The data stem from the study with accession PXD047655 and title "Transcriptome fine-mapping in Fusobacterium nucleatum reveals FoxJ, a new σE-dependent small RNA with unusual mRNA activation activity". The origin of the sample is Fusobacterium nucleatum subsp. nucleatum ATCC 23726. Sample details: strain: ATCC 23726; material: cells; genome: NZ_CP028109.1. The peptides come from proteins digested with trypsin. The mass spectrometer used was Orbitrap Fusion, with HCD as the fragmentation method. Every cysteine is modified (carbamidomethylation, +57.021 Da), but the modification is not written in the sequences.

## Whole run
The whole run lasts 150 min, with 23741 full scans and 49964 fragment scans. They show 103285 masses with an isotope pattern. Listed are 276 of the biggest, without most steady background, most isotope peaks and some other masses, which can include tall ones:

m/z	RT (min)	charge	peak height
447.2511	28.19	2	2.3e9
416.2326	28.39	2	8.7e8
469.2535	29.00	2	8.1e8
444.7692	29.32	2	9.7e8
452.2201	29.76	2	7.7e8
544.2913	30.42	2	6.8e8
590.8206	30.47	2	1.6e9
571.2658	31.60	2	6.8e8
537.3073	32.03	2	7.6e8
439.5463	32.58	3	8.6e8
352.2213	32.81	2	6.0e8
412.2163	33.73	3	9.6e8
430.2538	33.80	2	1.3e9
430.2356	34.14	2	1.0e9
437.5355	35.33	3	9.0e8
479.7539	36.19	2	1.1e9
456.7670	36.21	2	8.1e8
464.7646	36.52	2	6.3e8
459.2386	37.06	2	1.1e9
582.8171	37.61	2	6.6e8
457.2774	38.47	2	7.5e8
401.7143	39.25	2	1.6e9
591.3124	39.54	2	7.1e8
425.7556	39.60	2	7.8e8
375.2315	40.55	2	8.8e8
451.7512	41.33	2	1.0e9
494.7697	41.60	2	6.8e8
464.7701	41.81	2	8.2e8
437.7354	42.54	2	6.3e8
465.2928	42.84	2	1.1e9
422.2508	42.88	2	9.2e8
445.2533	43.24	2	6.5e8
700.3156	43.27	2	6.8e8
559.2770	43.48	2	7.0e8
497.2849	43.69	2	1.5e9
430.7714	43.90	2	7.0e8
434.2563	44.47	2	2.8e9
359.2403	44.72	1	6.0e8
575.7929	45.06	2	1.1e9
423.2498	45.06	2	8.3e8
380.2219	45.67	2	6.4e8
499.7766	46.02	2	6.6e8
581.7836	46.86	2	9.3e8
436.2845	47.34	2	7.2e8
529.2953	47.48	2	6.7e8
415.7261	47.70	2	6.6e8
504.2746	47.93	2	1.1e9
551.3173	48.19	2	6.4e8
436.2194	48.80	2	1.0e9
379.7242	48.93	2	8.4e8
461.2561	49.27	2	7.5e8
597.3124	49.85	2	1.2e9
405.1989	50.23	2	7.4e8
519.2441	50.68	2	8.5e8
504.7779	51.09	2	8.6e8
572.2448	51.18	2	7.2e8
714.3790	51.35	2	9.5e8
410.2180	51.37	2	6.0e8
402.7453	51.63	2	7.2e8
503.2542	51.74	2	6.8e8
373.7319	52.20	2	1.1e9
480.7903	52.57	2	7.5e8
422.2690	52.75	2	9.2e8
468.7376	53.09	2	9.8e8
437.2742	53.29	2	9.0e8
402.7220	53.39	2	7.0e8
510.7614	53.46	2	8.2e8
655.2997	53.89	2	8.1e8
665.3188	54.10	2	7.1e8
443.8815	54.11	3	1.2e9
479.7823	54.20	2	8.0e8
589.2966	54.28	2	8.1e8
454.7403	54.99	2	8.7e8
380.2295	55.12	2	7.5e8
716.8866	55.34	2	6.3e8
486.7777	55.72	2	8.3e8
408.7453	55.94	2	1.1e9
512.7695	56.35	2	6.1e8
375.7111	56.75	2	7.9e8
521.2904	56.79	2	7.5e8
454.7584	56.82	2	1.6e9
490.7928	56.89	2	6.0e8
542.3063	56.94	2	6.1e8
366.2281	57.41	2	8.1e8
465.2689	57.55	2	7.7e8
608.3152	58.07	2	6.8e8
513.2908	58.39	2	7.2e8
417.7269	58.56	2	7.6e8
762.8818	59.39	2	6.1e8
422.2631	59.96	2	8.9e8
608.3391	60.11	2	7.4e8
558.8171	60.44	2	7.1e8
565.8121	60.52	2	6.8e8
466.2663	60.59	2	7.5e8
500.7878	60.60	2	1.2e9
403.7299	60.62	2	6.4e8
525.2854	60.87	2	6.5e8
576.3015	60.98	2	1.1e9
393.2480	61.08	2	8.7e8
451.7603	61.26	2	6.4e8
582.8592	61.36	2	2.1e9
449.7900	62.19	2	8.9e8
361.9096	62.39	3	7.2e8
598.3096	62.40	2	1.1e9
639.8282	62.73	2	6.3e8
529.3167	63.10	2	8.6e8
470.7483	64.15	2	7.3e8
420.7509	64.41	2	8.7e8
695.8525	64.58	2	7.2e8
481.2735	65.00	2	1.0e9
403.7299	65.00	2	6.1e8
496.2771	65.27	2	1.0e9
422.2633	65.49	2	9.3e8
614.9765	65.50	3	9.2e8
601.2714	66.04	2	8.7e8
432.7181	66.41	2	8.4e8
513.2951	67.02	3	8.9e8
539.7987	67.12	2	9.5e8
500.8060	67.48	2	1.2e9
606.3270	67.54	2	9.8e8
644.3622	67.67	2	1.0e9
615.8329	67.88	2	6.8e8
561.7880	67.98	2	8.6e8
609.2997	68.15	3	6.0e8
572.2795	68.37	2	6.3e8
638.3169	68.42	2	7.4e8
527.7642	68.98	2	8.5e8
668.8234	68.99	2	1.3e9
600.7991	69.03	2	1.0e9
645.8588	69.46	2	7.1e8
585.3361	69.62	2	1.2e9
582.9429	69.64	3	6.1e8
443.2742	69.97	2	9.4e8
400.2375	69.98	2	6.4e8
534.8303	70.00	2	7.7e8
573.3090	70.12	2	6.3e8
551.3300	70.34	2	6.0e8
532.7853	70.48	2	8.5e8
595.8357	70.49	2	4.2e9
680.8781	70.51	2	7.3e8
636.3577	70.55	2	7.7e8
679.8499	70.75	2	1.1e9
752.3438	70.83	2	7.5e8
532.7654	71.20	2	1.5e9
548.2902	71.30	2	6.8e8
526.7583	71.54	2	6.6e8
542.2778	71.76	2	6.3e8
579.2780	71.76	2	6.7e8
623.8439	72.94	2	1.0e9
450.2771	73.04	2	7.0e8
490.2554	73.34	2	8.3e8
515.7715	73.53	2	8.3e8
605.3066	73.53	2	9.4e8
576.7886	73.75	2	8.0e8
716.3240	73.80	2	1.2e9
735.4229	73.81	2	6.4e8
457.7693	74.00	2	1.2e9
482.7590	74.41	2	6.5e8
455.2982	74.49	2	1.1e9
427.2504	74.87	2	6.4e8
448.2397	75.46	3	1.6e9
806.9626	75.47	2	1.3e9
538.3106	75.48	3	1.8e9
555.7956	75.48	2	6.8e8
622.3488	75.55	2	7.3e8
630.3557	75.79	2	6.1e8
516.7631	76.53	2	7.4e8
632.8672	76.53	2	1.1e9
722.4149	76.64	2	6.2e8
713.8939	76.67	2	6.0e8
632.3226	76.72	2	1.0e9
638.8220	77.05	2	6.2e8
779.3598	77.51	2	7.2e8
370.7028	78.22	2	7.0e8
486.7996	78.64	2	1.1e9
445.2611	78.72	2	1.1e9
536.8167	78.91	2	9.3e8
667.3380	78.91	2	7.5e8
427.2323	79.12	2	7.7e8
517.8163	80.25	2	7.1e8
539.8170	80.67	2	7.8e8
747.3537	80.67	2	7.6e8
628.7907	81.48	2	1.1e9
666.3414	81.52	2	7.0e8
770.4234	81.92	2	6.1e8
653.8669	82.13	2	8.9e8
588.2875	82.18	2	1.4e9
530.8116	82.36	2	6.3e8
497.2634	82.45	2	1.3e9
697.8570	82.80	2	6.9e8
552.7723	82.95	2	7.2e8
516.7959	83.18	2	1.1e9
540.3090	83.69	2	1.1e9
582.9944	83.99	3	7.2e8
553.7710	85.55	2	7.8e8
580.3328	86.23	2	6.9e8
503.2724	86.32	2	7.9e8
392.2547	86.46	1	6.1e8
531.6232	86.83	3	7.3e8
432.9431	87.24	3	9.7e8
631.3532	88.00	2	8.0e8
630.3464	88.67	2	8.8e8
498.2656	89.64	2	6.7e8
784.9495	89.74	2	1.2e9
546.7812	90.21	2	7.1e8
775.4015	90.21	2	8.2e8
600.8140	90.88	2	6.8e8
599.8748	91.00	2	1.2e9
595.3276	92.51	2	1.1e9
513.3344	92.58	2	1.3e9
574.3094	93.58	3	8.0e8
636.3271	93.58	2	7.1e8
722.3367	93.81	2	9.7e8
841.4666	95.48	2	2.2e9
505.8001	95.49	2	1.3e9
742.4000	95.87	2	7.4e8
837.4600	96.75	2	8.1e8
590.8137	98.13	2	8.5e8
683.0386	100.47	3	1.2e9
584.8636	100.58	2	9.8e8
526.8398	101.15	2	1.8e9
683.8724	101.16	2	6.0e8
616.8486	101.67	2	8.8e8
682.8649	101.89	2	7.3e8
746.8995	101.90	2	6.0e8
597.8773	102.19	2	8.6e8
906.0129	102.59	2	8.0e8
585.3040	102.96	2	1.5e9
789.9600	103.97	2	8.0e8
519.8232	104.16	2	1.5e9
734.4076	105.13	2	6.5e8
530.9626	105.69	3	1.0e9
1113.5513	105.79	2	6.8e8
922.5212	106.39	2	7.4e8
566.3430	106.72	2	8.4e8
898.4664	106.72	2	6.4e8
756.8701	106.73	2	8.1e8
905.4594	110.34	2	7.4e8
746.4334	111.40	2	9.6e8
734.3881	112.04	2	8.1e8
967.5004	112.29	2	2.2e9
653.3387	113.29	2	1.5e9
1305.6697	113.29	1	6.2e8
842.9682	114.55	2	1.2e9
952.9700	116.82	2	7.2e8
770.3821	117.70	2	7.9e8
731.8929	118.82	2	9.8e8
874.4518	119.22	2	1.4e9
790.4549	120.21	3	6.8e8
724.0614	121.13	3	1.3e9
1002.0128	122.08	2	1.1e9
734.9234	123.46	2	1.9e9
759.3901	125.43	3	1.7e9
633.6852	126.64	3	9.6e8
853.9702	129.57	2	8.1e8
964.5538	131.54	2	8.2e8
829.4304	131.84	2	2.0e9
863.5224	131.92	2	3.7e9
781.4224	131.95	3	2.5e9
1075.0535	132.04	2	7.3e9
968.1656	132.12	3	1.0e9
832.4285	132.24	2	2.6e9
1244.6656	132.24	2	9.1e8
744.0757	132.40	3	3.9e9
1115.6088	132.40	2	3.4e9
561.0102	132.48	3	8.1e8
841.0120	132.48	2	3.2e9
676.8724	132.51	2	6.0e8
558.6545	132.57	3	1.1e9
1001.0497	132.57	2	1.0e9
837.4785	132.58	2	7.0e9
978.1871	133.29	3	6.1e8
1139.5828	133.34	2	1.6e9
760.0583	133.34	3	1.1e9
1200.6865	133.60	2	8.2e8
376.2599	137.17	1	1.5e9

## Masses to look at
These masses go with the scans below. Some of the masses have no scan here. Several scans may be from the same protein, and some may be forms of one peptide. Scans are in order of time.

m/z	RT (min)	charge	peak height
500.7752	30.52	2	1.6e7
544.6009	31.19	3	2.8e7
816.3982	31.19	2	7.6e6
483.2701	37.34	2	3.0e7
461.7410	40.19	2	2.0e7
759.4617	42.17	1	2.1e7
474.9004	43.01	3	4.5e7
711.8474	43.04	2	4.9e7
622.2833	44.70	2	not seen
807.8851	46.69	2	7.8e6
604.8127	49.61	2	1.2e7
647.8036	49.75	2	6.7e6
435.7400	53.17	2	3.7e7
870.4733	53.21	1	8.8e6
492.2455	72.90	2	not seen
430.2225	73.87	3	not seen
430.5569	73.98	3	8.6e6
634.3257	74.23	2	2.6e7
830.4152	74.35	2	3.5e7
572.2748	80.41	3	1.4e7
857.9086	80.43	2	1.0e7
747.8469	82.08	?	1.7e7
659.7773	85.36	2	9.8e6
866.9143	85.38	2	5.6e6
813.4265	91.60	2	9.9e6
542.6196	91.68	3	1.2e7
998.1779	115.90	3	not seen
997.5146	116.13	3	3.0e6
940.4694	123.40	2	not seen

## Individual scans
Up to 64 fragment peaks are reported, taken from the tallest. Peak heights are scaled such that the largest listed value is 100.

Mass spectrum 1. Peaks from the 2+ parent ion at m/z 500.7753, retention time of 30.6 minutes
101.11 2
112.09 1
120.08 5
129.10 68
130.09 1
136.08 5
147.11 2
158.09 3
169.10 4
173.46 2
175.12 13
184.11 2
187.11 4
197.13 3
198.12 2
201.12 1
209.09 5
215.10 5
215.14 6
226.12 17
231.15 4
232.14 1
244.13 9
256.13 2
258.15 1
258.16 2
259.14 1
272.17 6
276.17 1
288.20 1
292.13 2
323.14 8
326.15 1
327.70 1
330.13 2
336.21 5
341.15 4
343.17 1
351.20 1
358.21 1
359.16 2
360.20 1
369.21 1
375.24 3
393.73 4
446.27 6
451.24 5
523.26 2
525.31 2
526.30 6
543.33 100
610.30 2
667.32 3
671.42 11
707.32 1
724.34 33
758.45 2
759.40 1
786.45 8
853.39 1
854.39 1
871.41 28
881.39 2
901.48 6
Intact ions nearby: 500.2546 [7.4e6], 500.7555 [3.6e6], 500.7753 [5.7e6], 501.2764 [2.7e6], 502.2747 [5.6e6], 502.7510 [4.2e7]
ID: VDDKPASIR
Probability correct: 0.99
Also possible: n/a
Labelled peaks:
* 101.11 = imm K
* 112.09 = imm R-NH3
* 158.09 = y1-NH3
* 169.10 = internal PA
* 175.12 = y1
* 187.11 = a2
* 201.12 = internal SI
* 215.10 = b2
* 244.13 = internal DK
* 256.13 = internal PAS
* 272.17 = y5^2
* 288.20 = y2
* 327.70 = y6-NH3^2
* 330.13 = b3
* 336.21 = y6^2
* 358.21 = y3-NH3
* 359.16 = internal DDK
* 369.21 = internal PASI
* 375.24 = y3
* 393.73 = y7^2
* 446.27 = y4
* 451.24 = y8^2
* 525.31 = y5-H2O
* 526.30 = y5-NH3
* 543.33 = y5
* 671.42 = y6
* 786.45 = y7
* 901.48 = y8
Probable co-eluting peptide: KFGGSYQGR [z=2] - y2 232.14, b2 276.17, y3 360.20, y4 523.26, y5 610.30, y6 667.32, y7 724.34, y8 871.41

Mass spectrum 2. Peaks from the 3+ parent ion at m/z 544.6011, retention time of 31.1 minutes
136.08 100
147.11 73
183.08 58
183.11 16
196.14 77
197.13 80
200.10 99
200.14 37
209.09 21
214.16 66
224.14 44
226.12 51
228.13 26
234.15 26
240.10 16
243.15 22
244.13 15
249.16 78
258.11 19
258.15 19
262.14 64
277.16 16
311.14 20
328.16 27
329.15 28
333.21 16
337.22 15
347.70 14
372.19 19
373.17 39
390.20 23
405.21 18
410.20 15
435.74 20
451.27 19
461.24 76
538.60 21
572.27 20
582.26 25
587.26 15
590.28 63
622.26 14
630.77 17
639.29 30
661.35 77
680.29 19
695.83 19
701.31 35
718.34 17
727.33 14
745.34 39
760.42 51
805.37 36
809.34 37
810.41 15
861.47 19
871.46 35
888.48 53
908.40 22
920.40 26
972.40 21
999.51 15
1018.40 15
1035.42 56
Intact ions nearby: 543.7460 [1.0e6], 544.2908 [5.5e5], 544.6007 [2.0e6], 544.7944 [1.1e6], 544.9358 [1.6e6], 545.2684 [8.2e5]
ID: QIINKDDSQEAQDK
Probability correct: 0.99
Also possible: n/a
Labelled peaks:
* 147.11 = y1
* 200.10 = internal AQ
* 200.14 = internal IN-CO
* 214.16 = a2
* 224.14 = b2-H2O
* 228.13 = internal IN
* 240.10 = internal QE-H2O
* 243.15 = internal NK
* 244.13 = y2-H2O
* 258.11 = internal QE
* 262.14 = y2
* 311.14 = internal QEA-H2O
* 329.15 = internal QEA
* 337.22 = b3-H2O
* 347.70 = b6-H2O^2
* 372.19 = y3-H2O
* 373.17 = y3-NH3
* 390.20 = y3
* 405.21 = b7-H2O^2
* 451.27 = b4-H2O
* 461.24 = y4
* 538.60 = precursor-H2O^3
* 572.27 = y5-H2O
* 582.26 = y10^2
* 590.28 = y5
* 630.77 = y11-NH3^2
* 639.29 = y11^2
* 695.83 = y12^2
* 701.31 = y6-NH3
* 718.34 = y6
* 805.37 = y7
* 810.41 = b7-NH3
* 920.40 = y8
* 1018.40 = y9-NH3
* 1035.42 = y9

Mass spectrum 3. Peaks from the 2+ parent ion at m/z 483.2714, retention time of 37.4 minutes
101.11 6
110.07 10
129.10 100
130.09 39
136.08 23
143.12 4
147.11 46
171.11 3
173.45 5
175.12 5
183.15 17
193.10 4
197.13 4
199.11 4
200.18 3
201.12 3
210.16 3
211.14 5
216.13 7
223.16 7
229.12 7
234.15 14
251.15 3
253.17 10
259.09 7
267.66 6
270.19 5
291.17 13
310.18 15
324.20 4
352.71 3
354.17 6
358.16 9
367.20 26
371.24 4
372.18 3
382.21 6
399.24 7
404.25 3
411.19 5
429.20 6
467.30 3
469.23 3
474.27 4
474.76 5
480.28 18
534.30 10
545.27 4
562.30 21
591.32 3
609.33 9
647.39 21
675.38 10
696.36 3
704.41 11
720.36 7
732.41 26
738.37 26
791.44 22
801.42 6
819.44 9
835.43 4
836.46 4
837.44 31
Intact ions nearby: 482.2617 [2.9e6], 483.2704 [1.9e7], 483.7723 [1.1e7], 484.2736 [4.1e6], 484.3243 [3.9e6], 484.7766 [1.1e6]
ID: KVEELGYK
Probability correct: 0.99
Also possible: n/a
Labelled peaks:
* 101.11 = a1
* 129.10 = y1-H2O
* 130.09 = y1-NH3
* 136.08 = imm Y
* 143.12 = internal LG-CO
* 147.11 = y1
* 171.11 = internal LG
* 200.18 = a2
* 201.12 = internal VE-CO
* 210.16 = b2-H2O
* 211.14 = b2-NH3
* 229.12 = internal VE
* 259.09 = internal EE
* 291.17 = b5-H2O^2
* 310.18 = y2
* 354.17 = internal EEL-H2O
* 358.16 = internal VEE
* 367.20 = y3
* 372.18 = internal EEL
* 429.20 = internal EELG
* 469.23 = b4-NH3
* 474.27 = precursor-H2O^2
* 474.76 = precursor-NH3^2
* 480.28 = y4
* 591.32 = y5-H2O
* 609.33 = y5
* 720.36 = y6-H2O
* 738.37 = y6
* 837.44 = y7
Probable co-eluting peptide: IREYLGSK [z=2] - y2 234.15, b2 270.19, b3 399.24, y4 404.25, b4 562.30, b5 675.38, y6 696.36, b6 732.41, b7 819.44

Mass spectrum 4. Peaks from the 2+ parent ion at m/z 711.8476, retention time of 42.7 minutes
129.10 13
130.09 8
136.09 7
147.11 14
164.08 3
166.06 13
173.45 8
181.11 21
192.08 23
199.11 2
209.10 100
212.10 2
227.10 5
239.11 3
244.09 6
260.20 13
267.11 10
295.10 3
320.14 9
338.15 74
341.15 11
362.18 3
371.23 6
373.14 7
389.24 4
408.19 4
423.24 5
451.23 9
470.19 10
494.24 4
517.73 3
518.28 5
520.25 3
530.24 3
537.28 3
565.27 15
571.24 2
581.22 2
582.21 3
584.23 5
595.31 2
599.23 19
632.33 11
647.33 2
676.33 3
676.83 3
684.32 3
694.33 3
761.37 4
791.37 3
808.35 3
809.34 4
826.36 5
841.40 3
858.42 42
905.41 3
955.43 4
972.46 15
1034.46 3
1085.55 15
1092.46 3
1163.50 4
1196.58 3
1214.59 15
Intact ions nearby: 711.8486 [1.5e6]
ID: AHEINPENEEIK
Probability correct: 0.99
Also possible: n/a
Labelled peaks:
* 129.10 = y1-H2O
* 130.09 = y1-NH3
* 147.11 = y1
* 181.11 = a2
* 199.11 = internal PE-CO
* 209.10 = b2
* 212.10 = internal NP
* 227.10 = internal PE
* 239.11 = internal HE-CO
* 244.09 = internal EN
* 260.20 = y2
* 267.11 = internal HE
* 320.14 = b3-H2O
* 338.15 = b3
* 341.15 = internal NPE
* 371.23 = y3-H2O
* 373.14 = internal ENE
* 389.24 = y3
* 423.24 = a4
* 451.23 = b4
* 470.19 = internal PENE
* 494.24 = internal HEIN
* 517.73 = b9^2
* 518.28 = y4
* 537.28 = a5
* 565.27 = b5
* 599.23 = internal PENEE
* 632.33 = y5
* 676.33 = y11^2
* 676.83 = y11^2 13C
* 761.37 = y6
* 791.37 = b7
* 841.40 = y7-NH3
* 858.42 = y7
* 905.41 = b8
* 955.43 = y8-NH3
* 972.46 = y8
* 1034.46 = b9
* 1085.55 = y9
* 1163.50 = b10
* 1196.58 = y10-H2O
* 1214.59 = y10

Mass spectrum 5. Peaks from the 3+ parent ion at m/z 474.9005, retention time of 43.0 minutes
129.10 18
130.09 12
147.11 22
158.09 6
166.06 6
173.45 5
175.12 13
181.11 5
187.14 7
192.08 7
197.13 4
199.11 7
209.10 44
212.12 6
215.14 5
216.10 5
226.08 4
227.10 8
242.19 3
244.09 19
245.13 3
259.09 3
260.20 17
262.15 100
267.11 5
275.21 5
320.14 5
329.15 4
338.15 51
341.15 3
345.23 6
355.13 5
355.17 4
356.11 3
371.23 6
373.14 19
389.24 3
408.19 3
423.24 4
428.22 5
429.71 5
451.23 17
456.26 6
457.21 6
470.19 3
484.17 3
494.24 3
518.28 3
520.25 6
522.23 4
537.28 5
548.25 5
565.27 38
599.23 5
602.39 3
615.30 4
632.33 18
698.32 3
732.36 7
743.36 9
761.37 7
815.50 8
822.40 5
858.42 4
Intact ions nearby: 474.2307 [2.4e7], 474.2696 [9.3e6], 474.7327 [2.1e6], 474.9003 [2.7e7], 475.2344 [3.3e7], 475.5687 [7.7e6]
The same neutral mass as scan 4, at another charge and at about the same time. Recurring here: scan 4's b5, y1, y2, y3, y4, y5, y6 and y7.
ID: AHEINPENEEIK
Probability correct: 0.99
Also possible: n/a
Labelled peaks:
* 129.10 = y1-H2O
* 130.09 = y1-NH3
* 147.11 = y1
* 181.11 = a2
* 199.11 = internal PE-CO
* 209.10 = b2
* 216.10 = internal EN-CO
* 226.08 = internal EN-H2O
* 227.10 = internal PE
* 242.19 = y2-H2O
* 244.09 = internal EN
* 259.09 = internal EE
* 260.20 = y2
* 267.11 = internal HE
* 320.14 = b3-H2O
* 338.15 = b3
* 341.15 = internal NPE
* 355.13 = internal ENE-H2O
* 371.23 = y3-H2O
* 373.14 = internal ENE
* 389.24 = y3
* 423.24 = a4
* 429.71 = y7^2
* 451.23 = b4
* 470.19 = internal PENE
* 494.24 = internal HEIN
* 518.28 = y4
* 537.28 = a5
* 548.25 = b5-NH3
* 565.27 = b5
* 599.23 = internal PENEE
* 615.30 = y5-NH3
* 632.33 = y5
* 743.36 = y6-H2O
* 761.37 = y6
* 858.42 = y7

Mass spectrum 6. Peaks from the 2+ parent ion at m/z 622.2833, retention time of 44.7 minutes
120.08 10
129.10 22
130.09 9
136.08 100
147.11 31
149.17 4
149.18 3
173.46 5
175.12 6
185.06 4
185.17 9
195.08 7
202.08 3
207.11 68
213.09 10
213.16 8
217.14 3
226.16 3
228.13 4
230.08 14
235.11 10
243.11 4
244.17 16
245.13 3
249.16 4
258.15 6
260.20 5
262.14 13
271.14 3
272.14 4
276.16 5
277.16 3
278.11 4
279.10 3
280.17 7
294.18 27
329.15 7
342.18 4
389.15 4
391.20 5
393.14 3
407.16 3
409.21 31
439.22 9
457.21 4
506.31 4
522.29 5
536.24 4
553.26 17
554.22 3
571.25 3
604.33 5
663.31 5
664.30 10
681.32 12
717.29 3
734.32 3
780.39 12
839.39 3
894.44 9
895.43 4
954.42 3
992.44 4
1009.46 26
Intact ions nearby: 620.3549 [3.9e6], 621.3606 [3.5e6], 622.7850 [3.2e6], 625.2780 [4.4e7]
ID: AYN(deam)NVQNYEK
Probability correct: 0.65
Also possible: AYNN(deam)VQNYEK (0.35)
Labelled peaks, assuming the first:
* 129.10 = y1-H2O
* 130.09 = y1-NH3
* 136.08 = imm Y
* 147.11 = y1
* 202.08 = internal N(deam)N-CO
* 207.11 = a2
* 228.13 = internal VQ
* 230.08 = internal N(deam)N
* 235.11 = b2
* 243.11 = internal QN
* 258.15 = y2-H2O
* 276.16 = y2
* 278.11 = internal NY
* 279.10 = internal YN(deam)
* 329.15 = internal N(deam)NV
* 342.18 = internal NVQ
* 389.15 = internal NYE-H2O
* 393.14 = internal YN(deam)N
* 407.16 = internal NYE
* 439.22 = y3
* 457.21 = internal N(deam)NVQ
* 536.24 = y4-NH3
* 553.26 = y4
* 663.31 = y5-H2O
* 664.30 = y5-NH3
* 681.32 = y5
* 780.39 = y6
* 894.44 = y7
* 992.44 = y8-NH3
* 1009.46 = y8

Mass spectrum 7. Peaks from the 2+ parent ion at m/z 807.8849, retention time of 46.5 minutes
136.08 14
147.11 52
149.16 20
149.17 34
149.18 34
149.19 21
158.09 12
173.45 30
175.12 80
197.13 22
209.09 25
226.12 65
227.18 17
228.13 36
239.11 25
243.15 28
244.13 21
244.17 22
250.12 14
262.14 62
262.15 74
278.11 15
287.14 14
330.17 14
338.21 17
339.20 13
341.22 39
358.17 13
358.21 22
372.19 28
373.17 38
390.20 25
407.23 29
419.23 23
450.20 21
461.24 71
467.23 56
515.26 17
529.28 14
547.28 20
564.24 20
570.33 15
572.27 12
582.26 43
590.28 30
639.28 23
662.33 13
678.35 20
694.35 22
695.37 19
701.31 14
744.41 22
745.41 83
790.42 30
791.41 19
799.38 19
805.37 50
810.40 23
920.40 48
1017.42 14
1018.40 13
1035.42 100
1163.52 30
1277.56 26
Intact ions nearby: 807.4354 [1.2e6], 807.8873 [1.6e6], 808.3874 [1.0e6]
Against scan 2, the neutral mass is about 17.03 Da lighter. Shared peaks include scan 2's y3, y4, y5, y7, y8, y9, y10^2 and y11^2.
ID: (pyro)-QIINKDDSQEAQDK
Probability correct: 0.99
Also possible: n/a
Labelled peaks:
* 147.11 = y1
* 197.13 = a2
* 227.18 = internal II
* 228.13 = internal IN
* 243.15 = internal NK
* 244.13 = y2-H2O
* 262.14 = y2
* 338.21 = b3
* 341.22 = internal IIN
* 358.17 = internal NKD
* 372.19 = y3-H2O
* 373.17 = y3-NH3
* 390.20 = y3
* 461.24 = y4
* 572.27 = y5-H2O
* 582.26 = y10^2
* 590.28 = y5
* 639.28 = y11^2
* 678.35 = b6-NH3
* 695.37 = b6
* 701.31 = y6-NH3
* 799.38 = precursor-NH3^2
* 805.37 = y7
* 810.40 = b7
* 920.40 = y8
* 1017.42 = y9-H2O
* 1018.40 = y9-NH3
* 1035.42 = y9
* 1163.52 = y10
* 1277.56 = y11

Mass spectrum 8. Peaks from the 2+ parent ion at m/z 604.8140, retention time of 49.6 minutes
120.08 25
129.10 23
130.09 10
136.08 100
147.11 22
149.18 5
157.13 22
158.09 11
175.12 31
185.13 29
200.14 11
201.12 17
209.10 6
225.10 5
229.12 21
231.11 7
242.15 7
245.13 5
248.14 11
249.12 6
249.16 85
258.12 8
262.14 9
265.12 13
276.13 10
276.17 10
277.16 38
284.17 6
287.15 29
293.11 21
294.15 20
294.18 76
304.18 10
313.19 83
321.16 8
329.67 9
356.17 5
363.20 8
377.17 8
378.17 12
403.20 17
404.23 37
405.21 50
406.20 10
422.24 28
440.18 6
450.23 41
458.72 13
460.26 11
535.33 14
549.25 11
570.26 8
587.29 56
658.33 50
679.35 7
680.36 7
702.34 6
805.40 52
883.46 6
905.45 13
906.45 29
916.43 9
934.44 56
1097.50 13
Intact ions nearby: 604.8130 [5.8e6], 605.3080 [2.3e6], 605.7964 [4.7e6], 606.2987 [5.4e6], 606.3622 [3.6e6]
ID: unknown
Part of the spectrum fits: LYEFAHSTSR [z=2] - y1 175.12, b2 277.16, y3 363.20, b3 406.20, y4 450.23, y5 587.29, y6 658.33, y7 805.40, y8 934.44, y9 1097.50

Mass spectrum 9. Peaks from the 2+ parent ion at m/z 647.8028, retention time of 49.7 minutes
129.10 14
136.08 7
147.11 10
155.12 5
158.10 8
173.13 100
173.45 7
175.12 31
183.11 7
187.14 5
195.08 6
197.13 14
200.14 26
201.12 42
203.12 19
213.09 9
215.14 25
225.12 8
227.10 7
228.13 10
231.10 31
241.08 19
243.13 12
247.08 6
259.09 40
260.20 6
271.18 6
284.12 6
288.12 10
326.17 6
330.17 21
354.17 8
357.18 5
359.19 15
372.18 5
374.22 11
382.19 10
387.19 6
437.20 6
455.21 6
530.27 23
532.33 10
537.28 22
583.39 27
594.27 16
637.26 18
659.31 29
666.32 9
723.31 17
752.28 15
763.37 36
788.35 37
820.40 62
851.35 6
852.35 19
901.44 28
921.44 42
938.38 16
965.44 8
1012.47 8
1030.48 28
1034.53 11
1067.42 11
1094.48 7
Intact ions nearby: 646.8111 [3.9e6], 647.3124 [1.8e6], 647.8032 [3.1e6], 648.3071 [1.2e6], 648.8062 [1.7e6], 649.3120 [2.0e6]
ID: SIELEEGNTM(ox)R
Probability correct: 0.50
Also possible: SIEIEEGNTM(ox)R (0.50)
Labelled peaks, assuming the first:
* 173.13 = a2
* 175.12 = y1
* 183.11 = b2-H2O
* 201.12 = b2
* 330.17 = b3
* 530.27 = y5-CH4SO
* 594.27 = y5
* 659.31 = y6-CH4SO
* 723.31 = y6
* 788.35 = y7-CH4SO
* 852.35 = y7
* 901.44 = y8-CH4SO
* 965.44 = y8
* 1030.48 = y9-CH4SO
* 1094.48 = y9
Probable co-eluting peptide: EELTGPEYAQR [z=2] - b2 259.09, b3 372.18, y3 374.22, y4 537.28, y5 666.32, y6 763.37, y7 820.40, y8 921.44, y9 1034.53

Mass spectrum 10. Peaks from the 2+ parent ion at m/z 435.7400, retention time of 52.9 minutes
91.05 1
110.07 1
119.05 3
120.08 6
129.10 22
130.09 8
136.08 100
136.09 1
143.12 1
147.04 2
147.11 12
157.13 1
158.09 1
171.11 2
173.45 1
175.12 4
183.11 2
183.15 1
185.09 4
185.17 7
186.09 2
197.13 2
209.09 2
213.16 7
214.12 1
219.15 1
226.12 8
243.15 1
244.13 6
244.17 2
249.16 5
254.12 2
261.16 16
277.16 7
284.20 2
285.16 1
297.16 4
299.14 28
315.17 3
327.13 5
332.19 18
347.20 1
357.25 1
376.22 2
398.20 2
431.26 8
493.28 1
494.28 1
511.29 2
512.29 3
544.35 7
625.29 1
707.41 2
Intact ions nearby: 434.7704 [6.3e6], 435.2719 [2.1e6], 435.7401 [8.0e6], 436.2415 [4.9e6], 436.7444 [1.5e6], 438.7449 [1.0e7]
ID: YYLVANK
Probability correct: 0.99
Also possible: n/a
Labelled peaks:
* 129.10 = y1-H2O
* 130.09 = y1-NH3
* 136.08 = imm Y
* 143.12 = internal VA-CO
* 147.11 = y1
* 158.09 = internal AN-CO
* 171.11 = internal VA
* 185.17 = internal LV-CO
* 186.09 = internal AN
* 213.16 = internal LV
* 243.15 = y2-H2O
* 244.13 = y2-NH3
* 249.16 = internal YL-CO
* 261.16 = y2
* 277.16 = internal YL
* 284.20 = internal LVA
* 285.16 = internal VAN
* 299.14 = a2
* 315.17 = y3-NH3
* 327.13 = b2
* 332.19 = y3
* 376.22 = internal YLV
* 431.26 = y4
* 544.35 = y5
* 707.41 = y6

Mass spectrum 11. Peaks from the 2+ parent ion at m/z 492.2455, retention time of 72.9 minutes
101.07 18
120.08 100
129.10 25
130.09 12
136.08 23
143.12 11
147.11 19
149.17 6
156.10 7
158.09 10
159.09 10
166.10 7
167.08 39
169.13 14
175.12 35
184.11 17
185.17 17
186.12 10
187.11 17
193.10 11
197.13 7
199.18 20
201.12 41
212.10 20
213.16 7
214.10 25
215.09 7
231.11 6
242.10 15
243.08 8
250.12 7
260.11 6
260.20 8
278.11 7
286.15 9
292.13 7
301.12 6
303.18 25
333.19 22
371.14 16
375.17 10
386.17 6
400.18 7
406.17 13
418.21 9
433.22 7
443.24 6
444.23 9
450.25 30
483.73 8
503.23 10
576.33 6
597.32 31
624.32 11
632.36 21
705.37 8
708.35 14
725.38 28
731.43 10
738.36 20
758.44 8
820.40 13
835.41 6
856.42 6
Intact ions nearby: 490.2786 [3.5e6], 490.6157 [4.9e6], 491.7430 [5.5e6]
ID: FPNYQWK picked at isotope +1
Probability correct: 0.90
Also possible: n/a
Labelled peaks:
* 101.07 = imm Q
* 120.08 = imm F
* 129.10 = y1-H2O
* 130.09 = y1-NH3
* 136.08 = imm Y
* 147.11 = y1
* 159.09 = imm W
* 333.19 = y2
* 375.17 = internal PNY
* 406.17 = internal NYQ
* 418.21 = y6^2
* 443.24 = y3-H2O
* 444.23 = y3-NH3
* 503.23 = internal PNYQ
* 624.32 = y4
* 738.36 = y5
* 835.41 = y6

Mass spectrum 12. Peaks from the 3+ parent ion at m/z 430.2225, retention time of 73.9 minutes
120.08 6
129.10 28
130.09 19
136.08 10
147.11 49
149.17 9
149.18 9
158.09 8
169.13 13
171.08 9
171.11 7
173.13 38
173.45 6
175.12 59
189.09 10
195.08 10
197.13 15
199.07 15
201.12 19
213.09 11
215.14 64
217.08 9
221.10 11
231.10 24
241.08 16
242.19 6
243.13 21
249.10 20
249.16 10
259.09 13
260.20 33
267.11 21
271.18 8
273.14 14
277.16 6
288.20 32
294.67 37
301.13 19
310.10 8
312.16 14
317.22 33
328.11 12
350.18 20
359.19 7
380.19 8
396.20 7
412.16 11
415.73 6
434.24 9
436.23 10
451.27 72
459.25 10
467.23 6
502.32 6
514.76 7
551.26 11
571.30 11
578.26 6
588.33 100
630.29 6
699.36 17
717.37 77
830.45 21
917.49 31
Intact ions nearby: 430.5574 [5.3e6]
ID: LEESLEHYLR
Probability correct: 0.99
Also possible: n/a
Labelled peaks:
* 136.08 = imm Y
* 158.09 = y1-NH3
* 173.13 = internal SL-CO
* 175.12 = y1
* 189.09 = internal ES-CO
* 199.07 = internal ES-H2O
* 201.12 = internal SL
* 215.14 = a2
* 217.08 = internal ES
* 231.10 = internal EE-CO
* 241.08 = internal EE-H2O
* 243.13 = b2
* 249.10 = internal EH-H2O
* 249.16 = internal YL-CO
* 259.09 = internal EE
* 267.11 = internal EH
* 271.18 = y2-NH3
* 273.14 = internal HY-CO
* 277.16 = internal YL
* 288.20 = y2
* 294.67 = y4^2
* 301.13 = internal HY
* 350.18 = y5-H2O^2
* 359.19 = y5^2
* 380.19 = internal LEH
* 415.73 = y6^2
* 434.24 = y3-NH3
* 451.27 = y3
* 459.25 = y7^2
* 467.23 = internal SLEH
* 514.76 = y8-H2O^2
* 571.30 = y4-NH3
* 588.33 = y4
* 699.36 = y5-H2O
* 717.37 = y5
* 830.45 = y6
* 917.49 = y7

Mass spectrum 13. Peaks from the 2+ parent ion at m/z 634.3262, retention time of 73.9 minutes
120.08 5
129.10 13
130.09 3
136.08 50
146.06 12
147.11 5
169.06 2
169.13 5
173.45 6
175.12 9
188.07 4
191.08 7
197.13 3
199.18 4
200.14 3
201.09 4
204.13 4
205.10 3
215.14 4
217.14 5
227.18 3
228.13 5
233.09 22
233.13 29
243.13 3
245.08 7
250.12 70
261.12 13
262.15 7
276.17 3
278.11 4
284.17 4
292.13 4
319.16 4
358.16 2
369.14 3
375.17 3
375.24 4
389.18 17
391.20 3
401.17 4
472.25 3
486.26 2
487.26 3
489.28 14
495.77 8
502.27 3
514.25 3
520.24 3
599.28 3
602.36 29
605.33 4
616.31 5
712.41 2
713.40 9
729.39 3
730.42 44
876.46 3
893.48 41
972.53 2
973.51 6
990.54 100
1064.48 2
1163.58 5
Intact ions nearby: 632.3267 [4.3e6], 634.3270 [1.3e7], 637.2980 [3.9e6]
ID: NYPYQLNISR
Probability correct: 0.99
Also possible: n/a
Labelled peaks:
* 136.08 = imm Y
* 175.12 = y1
* 200.14 = internal LN-CO
* 228.13 = internal LN
* 233.13 = internal YP-CO
* 250.12 = a2
* 261.12 = internal YP
* 262.15 = y2
* 278.11 = b2
* 292.13 = internal YQ
* 375.17 = b3
* 375.24 = y3
* 389.18 = internal PYQ
* 472.25 = y4-NH3
* 487.26 = y8-NH3^2
* 489.28 = y4
* 495.77 = y8^2
* 502.27 = internal PYQL
* 602.36 = y5
* 616.31 = internal PYQLN
* 712.41 = y6-H2O
* 713.40 = y6-NH3
* 729.39 = internal PYQLNI
* 730.42 = y6
* 876.46 = y7-NH3
* 893.48 = y7
* 972.53 = y8-H2O
* 973.51 = y8-NH3
* 990.54 = y8

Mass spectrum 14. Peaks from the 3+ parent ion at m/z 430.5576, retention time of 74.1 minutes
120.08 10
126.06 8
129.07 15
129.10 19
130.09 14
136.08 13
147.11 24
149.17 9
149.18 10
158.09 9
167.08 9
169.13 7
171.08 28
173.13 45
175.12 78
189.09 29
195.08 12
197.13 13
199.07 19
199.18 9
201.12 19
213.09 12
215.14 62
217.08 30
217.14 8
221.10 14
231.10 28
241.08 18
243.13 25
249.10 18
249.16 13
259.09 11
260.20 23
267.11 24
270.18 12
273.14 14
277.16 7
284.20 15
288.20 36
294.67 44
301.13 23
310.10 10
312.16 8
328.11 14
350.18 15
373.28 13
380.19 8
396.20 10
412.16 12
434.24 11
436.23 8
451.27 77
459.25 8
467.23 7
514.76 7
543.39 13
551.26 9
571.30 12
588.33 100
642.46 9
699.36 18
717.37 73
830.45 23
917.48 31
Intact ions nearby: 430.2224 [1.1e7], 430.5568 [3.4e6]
ID: LEESLEHYLR picked at isotope +1
Probability correct: 0.99
Also possible: n/a
Labelled peaks:
* 136.08 = imm Y
* 158.09 = y1-NH3
* 173.13 = internal SL-CO
* 175.12 = y1
* 189.09 = internal ES-CO
* 199.07 = internal ES-H2O
* 201.12 = internal SL
* 215.14 = a2
* 217.08 = internal ES
* 231.10 = internal EE-CO
* 241.08 = internal EE-H2O
* 243.13 = b2
* 249.10 = internal EH-H2O
* 249.16 = internal YL-CO
* 259.09 = internal EE
* 267.11 = internal EH
* 273.14 = internal HY-CO
* 277.16 = internal YL
* 288.20 = y2
* 294.67 = y4^2
* 301.13 = internal HY
* 350.18 = y5-H2O^2
* 380.19 = internal LEH
* 434.24 = y3-NH3
* 451.27 = y3
* 459.25 = y7^2
* 467.23 = internal SLEH
* 514.76 = y8-H2O^2
* 571.30 = y4-NH3
* 588.33 = y4
* 699.36 = y5-H2O
* 717.37 = y5
* 830.45 = y6
* 917.48 = y7

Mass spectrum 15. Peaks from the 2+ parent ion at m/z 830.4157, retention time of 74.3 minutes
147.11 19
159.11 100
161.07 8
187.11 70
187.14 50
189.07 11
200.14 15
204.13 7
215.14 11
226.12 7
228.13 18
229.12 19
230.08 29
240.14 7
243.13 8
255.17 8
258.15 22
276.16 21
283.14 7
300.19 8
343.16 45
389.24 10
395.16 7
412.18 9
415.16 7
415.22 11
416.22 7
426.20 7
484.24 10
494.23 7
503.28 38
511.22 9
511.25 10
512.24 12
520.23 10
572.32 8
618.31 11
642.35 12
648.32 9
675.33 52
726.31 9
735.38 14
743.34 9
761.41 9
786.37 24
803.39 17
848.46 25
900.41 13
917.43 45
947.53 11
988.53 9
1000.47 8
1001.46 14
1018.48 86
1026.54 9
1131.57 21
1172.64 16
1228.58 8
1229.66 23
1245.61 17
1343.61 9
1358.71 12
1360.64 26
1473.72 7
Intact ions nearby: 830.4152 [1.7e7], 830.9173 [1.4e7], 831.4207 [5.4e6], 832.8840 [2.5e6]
ID: SVIDNLTNQGDNLEK
Probability correct: 0.99
Also possible: n/a
Labelled peaks:
* 147.11 = y1
* 159.11 = a2
* 187.11 = b2
* 187.14 = internal LT-CO
* 200.14 = internal NL-CO
* 215.14 = internal LT
* 228.13 = internal NL
* 229.12 = internal ID
* 230.08 = internal DN
* 243.13 = internal LE
* 258.15 = y2-H2O
* 276.16 = y2
* 300.19 = b3
* 343.16 = internal IDN
* 389.24 = y3
* 415.16 = internal NQGD
* 415.22 = b4
* 503.28 = y4
* 511.25 = b5-H2O
* 512.24 = b5-NH3
* 618.31 = y5
* 642.35 = b6
* 675.33 = y6
* 786.37 = y7-NH3
* 803.39 = y7
* 900.41 = y8-NH3
* 917.43 = y8
* 1000.47 = y9-H2O
* 1001.46 = y9-NH3
* 1018.48 = y9
* 1131.57 = y10
* 1228.58 = y11-NH3
* 1245.61 = y11
* 1343.61 = y12-NH3
* 1360.64 = y12
* 1473.72 = y13

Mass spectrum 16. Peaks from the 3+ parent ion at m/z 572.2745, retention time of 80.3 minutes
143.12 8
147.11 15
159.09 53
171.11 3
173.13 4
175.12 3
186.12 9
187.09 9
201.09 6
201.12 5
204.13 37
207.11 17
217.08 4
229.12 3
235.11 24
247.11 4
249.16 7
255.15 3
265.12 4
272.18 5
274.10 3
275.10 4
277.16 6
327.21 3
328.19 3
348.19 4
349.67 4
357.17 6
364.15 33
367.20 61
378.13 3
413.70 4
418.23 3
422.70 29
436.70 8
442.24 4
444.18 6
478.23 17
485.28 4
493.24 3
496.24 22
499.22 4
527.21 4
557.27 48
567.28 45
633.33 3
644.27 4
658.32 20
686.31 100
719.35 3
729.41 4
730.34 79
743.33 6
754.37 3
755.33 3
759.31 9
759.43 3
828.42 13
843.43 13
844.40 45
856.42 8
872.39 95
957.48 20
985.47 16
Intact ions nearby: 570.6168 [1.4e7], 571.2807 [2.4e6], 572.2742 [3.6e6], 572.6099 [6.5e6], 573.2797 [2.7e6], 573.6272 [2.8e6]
ID: LGRDDEWIYAEYGK
Probability correct: 0.99
Also possible: n/a
Labelled peaks:
* 143.12 = a2
* 147.11 = y1
* 159.09 = imm W
* 171.11 = b2
* 186.12 = y2-H2O
* 201.09 = internal AE
* 204.13 = y2
* 207.11 = internal YA-CO
* 235.11 = internal YA
* 249.16 = internal IY-CO
* 277.16 = internal IY
* 327.21 = b3
* 348.19 = internal IYA
* 357.17 = y6-NH3^2
* 364.15 = internal YAE
* 367.20 = y3
* 436.70 = b7^2
* 442.24 = b4
* 444.18 = internal GRDD
* 478.23 = y4-H2O
* 493.24 = b8^2
* 496.24 = y4
* 527.21 = internal YAEY
* 557.27 = b5
* 567.28 = y5
* 658.32 = a6
* 686.31 = b6
* 730.34 = y6
* 843.43 = y7
* 844.40 = a7
* 872.39 = b7
* 957.48 = a8
* 985.47 = b8

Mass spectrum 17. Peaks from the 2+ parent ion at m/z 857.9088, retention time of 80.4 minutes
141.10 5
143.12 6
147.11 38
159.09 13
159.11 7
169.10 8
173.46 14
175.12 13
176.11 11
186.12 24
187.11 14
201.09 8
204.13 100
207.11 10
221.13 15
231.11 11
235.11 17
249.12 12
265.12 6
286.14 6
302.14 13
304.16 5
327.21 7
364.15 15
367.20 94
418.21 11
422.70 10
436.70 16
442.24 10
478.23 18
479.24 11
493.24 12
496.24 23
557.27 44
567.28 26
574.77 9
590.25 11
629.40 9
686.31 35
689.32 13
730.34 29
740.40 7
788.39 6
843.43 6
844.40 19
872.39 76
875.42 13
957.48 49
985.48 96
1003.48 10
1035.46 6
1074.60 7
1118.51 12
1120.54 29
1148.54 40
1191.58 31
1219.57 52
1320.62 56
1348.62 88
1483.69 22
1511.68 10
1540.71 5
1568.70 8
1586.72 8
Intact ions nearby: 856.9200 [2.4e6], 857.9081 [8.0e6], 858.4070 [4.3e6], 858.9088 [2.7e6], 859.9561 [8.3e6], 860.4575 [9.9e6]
Same neutral mass as scan 16, at another charge and at about the same time. The peaks in common include that scan's b8^2, y1, y2, y3, y4, y5, y6 and y7.
ID: LGRDDEWIYAEYGK
Probability correct: 0.99
Also possible: n/a
Labelled peaks:
* 143.12 = a2
* 147.11 = y1
* 159.09 = imm W
* 186.12 = y2-H2O
* 187.11 = y2-NH3
* 201.09 = internal AE
* 204.13 = y2
* 207.11 = internal YA-CO
* 235.11 = internal YA
* 327.21 = b3
* 364.15 = internal YAE
* 367.20 = y3
* 436.70 = b7^2
* 442.24 = b4
* 478.23 = y4-H2O
* 493.24 = b8^2
* 496.24 = y4
* 557.27 = b5
* 567.28 = y5
* 574.77 = b9^2
* 686.31 = b6
* 730.34 = y6
* 843.43 = y7
* 844.40 = a7
* 872.39 = b7
* 957.48 = a8
* 985.48 = b8
* 1120.54 = a9
* 1148.54 = b9
* 1191.58 = a10
* 1219.57 = b10
* 1320.62 = a11
* 1348.62 = b11
* 1483.69 = a12
* 1511.68 = b12
* 1540.71 = a13
* 1568.70 = b13
Probable co-eluting peptide: FTFTTDQSVVGDNER [z=2] - y1 175.12, b2 249.12, y2 304.16, y3 418.21, y5 590.25, y6 689.32, y7 788.39, y8 875.42, y9 1003.48, y10 1118.51

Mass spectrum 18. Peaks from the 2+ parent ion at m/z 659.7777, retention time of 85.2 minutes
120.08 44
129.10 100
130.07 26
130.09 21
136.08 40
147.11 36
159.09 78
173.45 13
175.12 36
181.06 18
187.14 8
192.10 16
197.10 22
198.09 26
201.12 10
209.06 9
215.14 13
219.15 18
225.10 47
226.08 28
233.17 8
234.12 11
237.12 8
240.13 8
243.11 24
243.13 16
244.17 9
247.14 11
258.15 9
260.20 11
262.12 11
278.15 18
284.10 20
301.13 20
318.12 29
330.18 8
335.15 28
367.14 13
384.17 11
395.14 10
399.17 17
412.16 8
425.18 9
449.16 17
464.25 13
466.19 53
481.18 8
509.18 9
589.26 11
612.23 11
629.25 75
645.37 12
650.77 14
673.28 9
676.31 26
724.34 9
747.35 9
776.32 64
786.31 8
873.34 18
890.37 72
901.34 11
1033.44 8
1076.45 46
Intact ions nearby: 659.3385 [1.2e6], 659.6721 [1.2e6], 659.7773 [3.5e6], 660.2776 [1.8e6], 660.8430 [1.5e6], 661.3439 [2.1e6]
ID: QNWNFYMCR
Probability correct: 0.99
Also possible: n/a
Labelled peaks:
* 120.08 = imm F
* 136.08 = imm Y
* 159.09 = imm W
* 175.12 = y1
* 225.10 = b2-H2O
* 226.08 = b2-NH3
* 234.12 = internal NF-CO
* 243.11 = b2
* 262.12 = internal NF
* 301.13 = internal NW
* 318.12 = y2-NH3
* 335.15 = y2
* 412.16 = b3-NH3
* 425.18 = internal NFY
* 449.16 = y3-NH3
* 466.19 = y3
* 612.23 = y4-NH3
* 629.25 = y4
* 650.77 = precursor-H2O^2
* 673.28 = b5-NH3
* 776.32 = y5
* 873.34 = y6-NH3
* 890.37 = y6
* 1076.45 = y7

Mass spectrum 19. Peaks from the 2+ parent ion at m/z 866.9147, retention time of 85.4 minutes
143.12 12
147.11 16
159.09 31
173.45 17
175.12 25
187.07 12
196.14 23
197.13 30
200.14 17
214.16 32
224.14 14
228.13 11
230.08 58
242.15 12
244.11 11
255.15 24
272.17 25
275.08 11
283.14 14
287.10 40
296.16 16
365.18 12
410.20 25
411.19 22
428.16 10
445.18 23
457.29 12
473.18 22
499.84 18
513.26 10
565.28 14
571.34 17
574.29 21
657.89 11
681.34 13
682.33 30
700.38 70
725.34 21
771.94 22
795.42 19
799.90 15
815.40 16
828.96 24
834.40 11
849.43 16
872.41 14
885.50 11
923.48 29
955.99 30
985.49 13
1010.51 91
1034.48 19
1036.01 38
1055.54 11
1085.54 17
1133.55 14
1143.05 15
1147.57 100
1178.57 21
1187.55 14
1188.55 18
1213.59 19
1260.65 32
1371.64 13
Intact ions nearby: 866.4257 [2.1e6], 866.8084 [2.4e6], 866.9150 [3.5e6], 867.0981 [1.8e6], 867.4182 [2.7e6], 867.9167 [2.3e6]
ID: NDGWIHSQIGWTYR
Probability correct: 0.99
Also possible: n/a
Labelled peaks:
* 159.09 = imm W
* 175.12 = y1
* 230.08 = b2
* 287.10 = b3
* 445.18 = a4
* 473.18 = b4
* 565.28 = y9-H2O^2
* 574.29 = y9^2
* 682.33 = y5
* 795.42 = y6
* 923.48 = y7
* 1010.51 = y8
* 1034.48 = b9-NH3
* 1147.57 = y9
* 1260.65 = y10

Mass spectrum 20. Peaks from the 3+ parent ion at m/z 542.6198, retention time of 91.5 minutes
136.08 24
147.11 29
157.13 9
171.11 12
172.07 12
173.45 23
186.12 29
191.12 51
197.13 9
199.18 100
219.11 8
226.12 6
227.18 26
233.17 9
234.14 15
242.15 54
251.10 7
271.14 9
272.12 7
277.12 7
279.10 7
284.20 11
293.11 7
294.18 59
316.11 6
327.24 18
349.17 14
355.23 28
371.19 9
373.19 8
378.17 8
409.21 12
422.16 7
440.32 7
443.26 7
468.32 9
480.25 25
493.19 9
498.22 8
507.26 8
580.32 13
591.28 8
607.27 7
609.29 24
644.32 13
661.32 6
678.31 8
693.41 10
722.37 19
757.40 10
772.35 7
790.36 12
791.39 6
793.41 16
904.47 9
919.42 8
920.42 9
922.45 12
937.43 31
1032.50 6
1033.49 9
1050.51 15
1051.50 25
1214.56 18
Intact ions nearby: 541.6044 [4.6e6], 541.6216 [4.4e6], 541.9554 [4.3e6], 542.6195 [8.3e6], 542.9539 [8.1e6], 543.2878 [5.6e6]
ID: LLGKYEEALEADFK
Probability correct: 0.99
Also possible: n/a
Labelled peaks:
* 136.08 = imm Y
* 147.11 = y1
* 171.11 = internal LG
* 186.12 = internal GK
* 199.18 = a2
* 227.18 = b2
* 284.20 = b3
* 293.11 = internal YE
* 294.18 = y2
* 316.11 = internal EAD
* 409.21 = y3
* 422.16 = internal YEE
* 480.25 = y4
* 493.19 = internal YEEA
* 591.28 = y5-H2O
* 609.29 = y5
* 722.37 = y6
* 793.41 = y7
* 904.47 = b8
* 922.45 = y8
* 1033.49 = y9-H2O
* 1051.50 = y9
* 1214.56 = y10

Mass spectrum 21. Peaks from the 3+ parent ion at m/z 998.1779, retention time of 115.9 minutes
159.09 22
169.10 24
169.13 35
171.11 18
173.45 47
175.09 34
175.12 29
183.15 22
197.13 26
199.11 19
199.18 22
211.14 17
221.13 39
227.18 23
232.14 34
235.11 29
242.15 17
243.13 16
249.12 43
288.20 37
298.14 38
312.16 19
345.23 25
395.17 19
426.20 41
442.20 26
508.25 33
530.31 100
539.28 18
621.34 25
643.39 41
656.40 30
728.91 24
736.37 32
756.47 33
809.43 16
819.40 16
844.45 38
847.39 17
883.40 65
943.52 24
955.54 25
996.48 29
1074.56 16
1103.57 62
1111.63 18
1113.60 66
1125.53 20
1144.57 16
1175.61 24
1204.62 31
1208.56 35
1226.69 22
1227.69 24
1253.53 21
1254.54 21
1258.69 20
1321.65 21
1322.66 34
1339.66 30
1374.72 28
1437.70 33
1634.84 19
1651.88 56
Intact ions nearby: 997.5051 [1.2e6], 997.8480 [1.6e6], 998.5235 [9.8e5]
ID: HQEIIDM(ox)IETLPAEQLNNELIGQLGR picked at isotope +2
Probability correct: 0.98
Also possible: n/a
Labelled peaks:
* 169.10 = internal PA
* 171.11 = internal IG
* 175.12 = y1
* 183.15 = internal LP-CO
* 199.18 = internal II-CO
* 211.14 = internal LP
* 227.18 = internal II
* 232.14 = y2
* 242.15 = internal QL
* 243.13 = internal EI
* 298.14 = internal PAE
* 345.23 = y3
* 395.17 = b3
* 426.20 = internal PAEQ
* 442.20 = b7^2
* 508.25 = b4
* 530.31 = y5
* 539.28 = internal PAEQL
* 621.34 = b5
* 643.39 = y6
* 736.37 = b6
* 756.47 = y7
* 819.40 = b7-CH4SO
* 883.40 = b7
* 996.48 = b8
* 1113.60 = y10
* 1125.53 = b9
* 1208.56 = b10-H2O
* 1226.69 = y11
* 1227.69 = y11 13C
* 1321.65 = b11-H2O
* 1322.66 = b11-H2O 13C
* 1339.66 = b11
* 1634.84 = y15-NH3
* 1651.88 = y15

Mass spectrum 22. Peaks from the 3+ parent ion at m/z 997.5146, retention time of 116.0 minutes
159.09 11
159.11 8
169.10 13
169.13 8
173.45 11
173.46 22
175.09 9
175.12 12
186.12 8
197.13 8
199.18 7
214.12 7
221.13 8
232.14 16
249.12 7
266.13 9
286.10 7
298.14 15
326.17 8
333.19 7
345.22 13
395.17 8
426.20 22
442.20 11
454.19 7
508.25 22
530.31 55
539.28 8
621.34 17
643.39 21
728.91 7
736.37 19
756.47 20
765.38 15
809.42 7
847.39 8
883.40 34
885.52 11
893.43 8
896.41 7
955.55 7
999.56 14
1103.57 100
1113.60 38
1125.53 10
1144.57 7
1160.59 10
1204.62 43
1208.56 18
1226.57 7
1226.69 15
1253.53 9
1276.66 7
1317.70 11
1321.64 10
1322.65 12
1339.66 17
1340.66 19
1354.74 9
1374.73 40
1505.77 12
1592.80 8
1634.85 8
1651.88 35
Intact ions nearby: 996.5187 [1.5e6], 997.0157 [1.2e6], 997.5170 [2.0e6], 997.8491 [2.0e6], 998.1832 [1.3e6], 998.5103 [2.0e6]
ID: HQEIIDM(ox)IETLPAEQLNNELIGQLGR
Probability correct: 0.99
Also possible: n/a
Labelled peaks:
* 169.10 = internal PA
* 175.12 = y1
* 232.14 = y2
* 266.13 = b2
* 298.14 = internal PAE
* 345.22 = y3
* 395.17 = b3
* 426.20 = internal PAEQ
* 442.20 = b7^2
* 508.25 = b4
* 530.31 = y5
* 539.28 = internal PAEQL
* 621.34 = b5
* 643.39 = y6
* 736.37 = b6
* 756.47 = y7
* 883.40 = b7
* 885.52 = y8
* 999.56 = y9
* 1113.60 = y10
* 1125.53 = b9
* 1208.56 = b10-H2O
* 1226.57 = b10
* 1226.69 = y11
* 1321.64 = b11-H2O
* 1322.65 = b11-H2O 13C
* 1339.66 = b11
* 1340.66 = b11 13C
* 1354.74 = y12
* 1634.85 = y15-NH3
* 1651.88 = y15
Probable co-eluting peptide: SVDTSMGLTPLQGLMMGTR [z=2] - y3 333.19, y7 765.38, y8 893.43, y10 1103.57, y11 1204.62, y12 1317.70, y13 1374.73, y14 1505.77, y15 1592.80

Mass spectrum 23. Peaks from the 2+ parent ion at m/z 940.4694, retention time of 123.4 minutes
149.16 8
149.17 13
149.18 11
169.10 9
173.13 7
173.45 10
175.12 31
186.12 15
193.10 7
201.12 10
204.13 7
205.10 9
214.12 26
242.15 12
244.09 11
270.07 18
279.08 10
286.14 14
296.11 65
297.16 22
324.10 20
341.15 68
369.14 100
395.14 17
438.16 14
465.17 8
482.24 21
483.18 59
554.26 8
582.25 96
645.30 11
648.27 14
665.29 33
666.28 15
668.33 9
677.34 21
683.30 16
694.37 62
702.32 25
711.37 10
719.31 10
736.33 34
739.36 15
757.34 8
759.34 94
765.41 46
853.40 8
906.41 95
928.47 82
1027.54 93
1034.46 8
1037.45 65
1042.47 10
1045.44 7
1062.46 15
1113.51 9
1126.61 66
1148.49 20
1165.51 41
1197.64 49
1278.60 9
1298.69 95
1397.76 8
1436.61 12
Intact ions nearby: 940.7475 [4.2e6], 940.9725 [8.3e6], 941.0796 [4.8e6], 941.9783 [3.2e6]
ID: none found

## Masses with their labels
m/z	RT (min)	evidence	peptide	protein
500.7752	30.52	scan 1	VDDKPASIR	Putative TIGR01619 family protein (D5RAA3)
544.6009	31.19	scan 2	QIINKDDSQEAQDK	Tetratricopeptide repeat protein (D5RB92)
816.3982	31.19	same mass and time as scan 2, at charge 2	QIINKDDSQEAQDK	Tetratricopeptide repeat protein (D5RB92)
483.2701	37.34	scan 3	KVEELGYK	Putative TIGR01619 family protein (D5RAA3)
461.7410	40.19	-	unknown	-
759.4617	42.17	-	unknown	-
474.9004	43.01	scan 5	AHEINPENEEIK	Tetratricopeptide repeat protein (D5RB92)
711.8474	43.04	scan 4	AHEINPENEEIK	Tetratricopeptide repeat protein (D5RB92)
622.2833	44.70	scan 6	AYN(deam)NVQNYEK (site uncertain)	Tetratricopeptide repeat protein (D5RB92)
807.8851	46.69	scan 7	(pyro)-QIINKDDSQEAQDK	Tetratricopeptide repeat protein (D5RB92)
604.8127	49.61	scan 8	unknown	-
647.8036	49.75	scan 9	SIELEEGNTM(ox)R (I or L uncertain)	Tetratricopeptide repeat protein (D5RB92)
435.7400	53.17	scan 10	YYLVANK	Tetratricopeptide repeat protein (D5RB92)
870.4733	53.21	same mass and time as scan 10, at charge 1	YYLVANK	Tetratricopeptide repeat protein (D5RB92)
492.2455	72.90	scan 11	FPNYQWK picked at isotope +1	Putative TIGR01619 family protein (D5RAA3)
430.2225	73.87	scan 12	LEESLEHYLR	Tetratricopeptide repeat protein (D5RB92)
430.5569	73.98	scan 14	LEESLEHYLR picked at isotope +1	Tetratricopeptide repeat protein (D5RB92)
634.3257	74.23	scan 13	NYPYQLNISR	Putative TIGR01619 family protein (D5RAA3)
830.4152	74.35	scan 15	SVIDNLTNQGDNLEK	Putative TIGR01619 family protein (D5RAA3)
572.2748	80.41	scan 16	LGRDDEWIYAEYGK	Tetratricopeptide repeat protein (D5RB92)
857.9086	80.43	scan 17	LGRDDEWIYAEYGK	Tetratricopeptide repeat protein (D5RB92)
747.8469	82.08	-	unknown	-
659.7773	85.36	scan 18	QNWNFYMCR	Putative TIGR01619 family protein (D5RAA3)
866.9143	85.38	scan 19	NDGWIHSQIGWTYR	Tetratricopeptide repeat protein (D5RB92)
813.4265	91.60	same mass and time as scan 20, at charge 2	LLGKYEEALEADFK	Tetratricopeptide repeat protein (D5RB92)
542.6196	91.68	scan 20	LLGKYEEALEADFK	Tetratricopeptide repeat protein (D5RB92)
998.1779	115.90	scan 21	HQEIIDM(ox)IETLPAEQLNNELIGQLGR picked at isotope +2	Tetratricopeptide repeat protein (D5RB92)
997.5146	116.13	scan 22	HQEIIDM(ox)IETLPAEQLNNELIGQLGR	Tetratricopeptide repeat protein (D5RB92)
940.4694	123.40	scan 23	unknown	-

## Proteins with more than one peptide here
- Scans 1, 3, 11, 13, 15 and 18: 6 peptides of Putative TIGR01619 family protein (HMPREF0397_0138, D5RAA3). These scans cover residues 13-30, 122-128, 158-172, 194-201 and 213-222 of its 258 residues.
- Scans 2, 4, 5, 6, 7, 9, 10, 12, 14, 16, 17, 19, 20, 21 and 22: 10 peptides of Tetratricopeptide repeat protein (HMPREF0397_0477, D5RB92). These scans cover residues 18-53, 60-70, 95-106, 119-132, 201-210, 217-244, 275-281 and 317-330 of its 813 residues.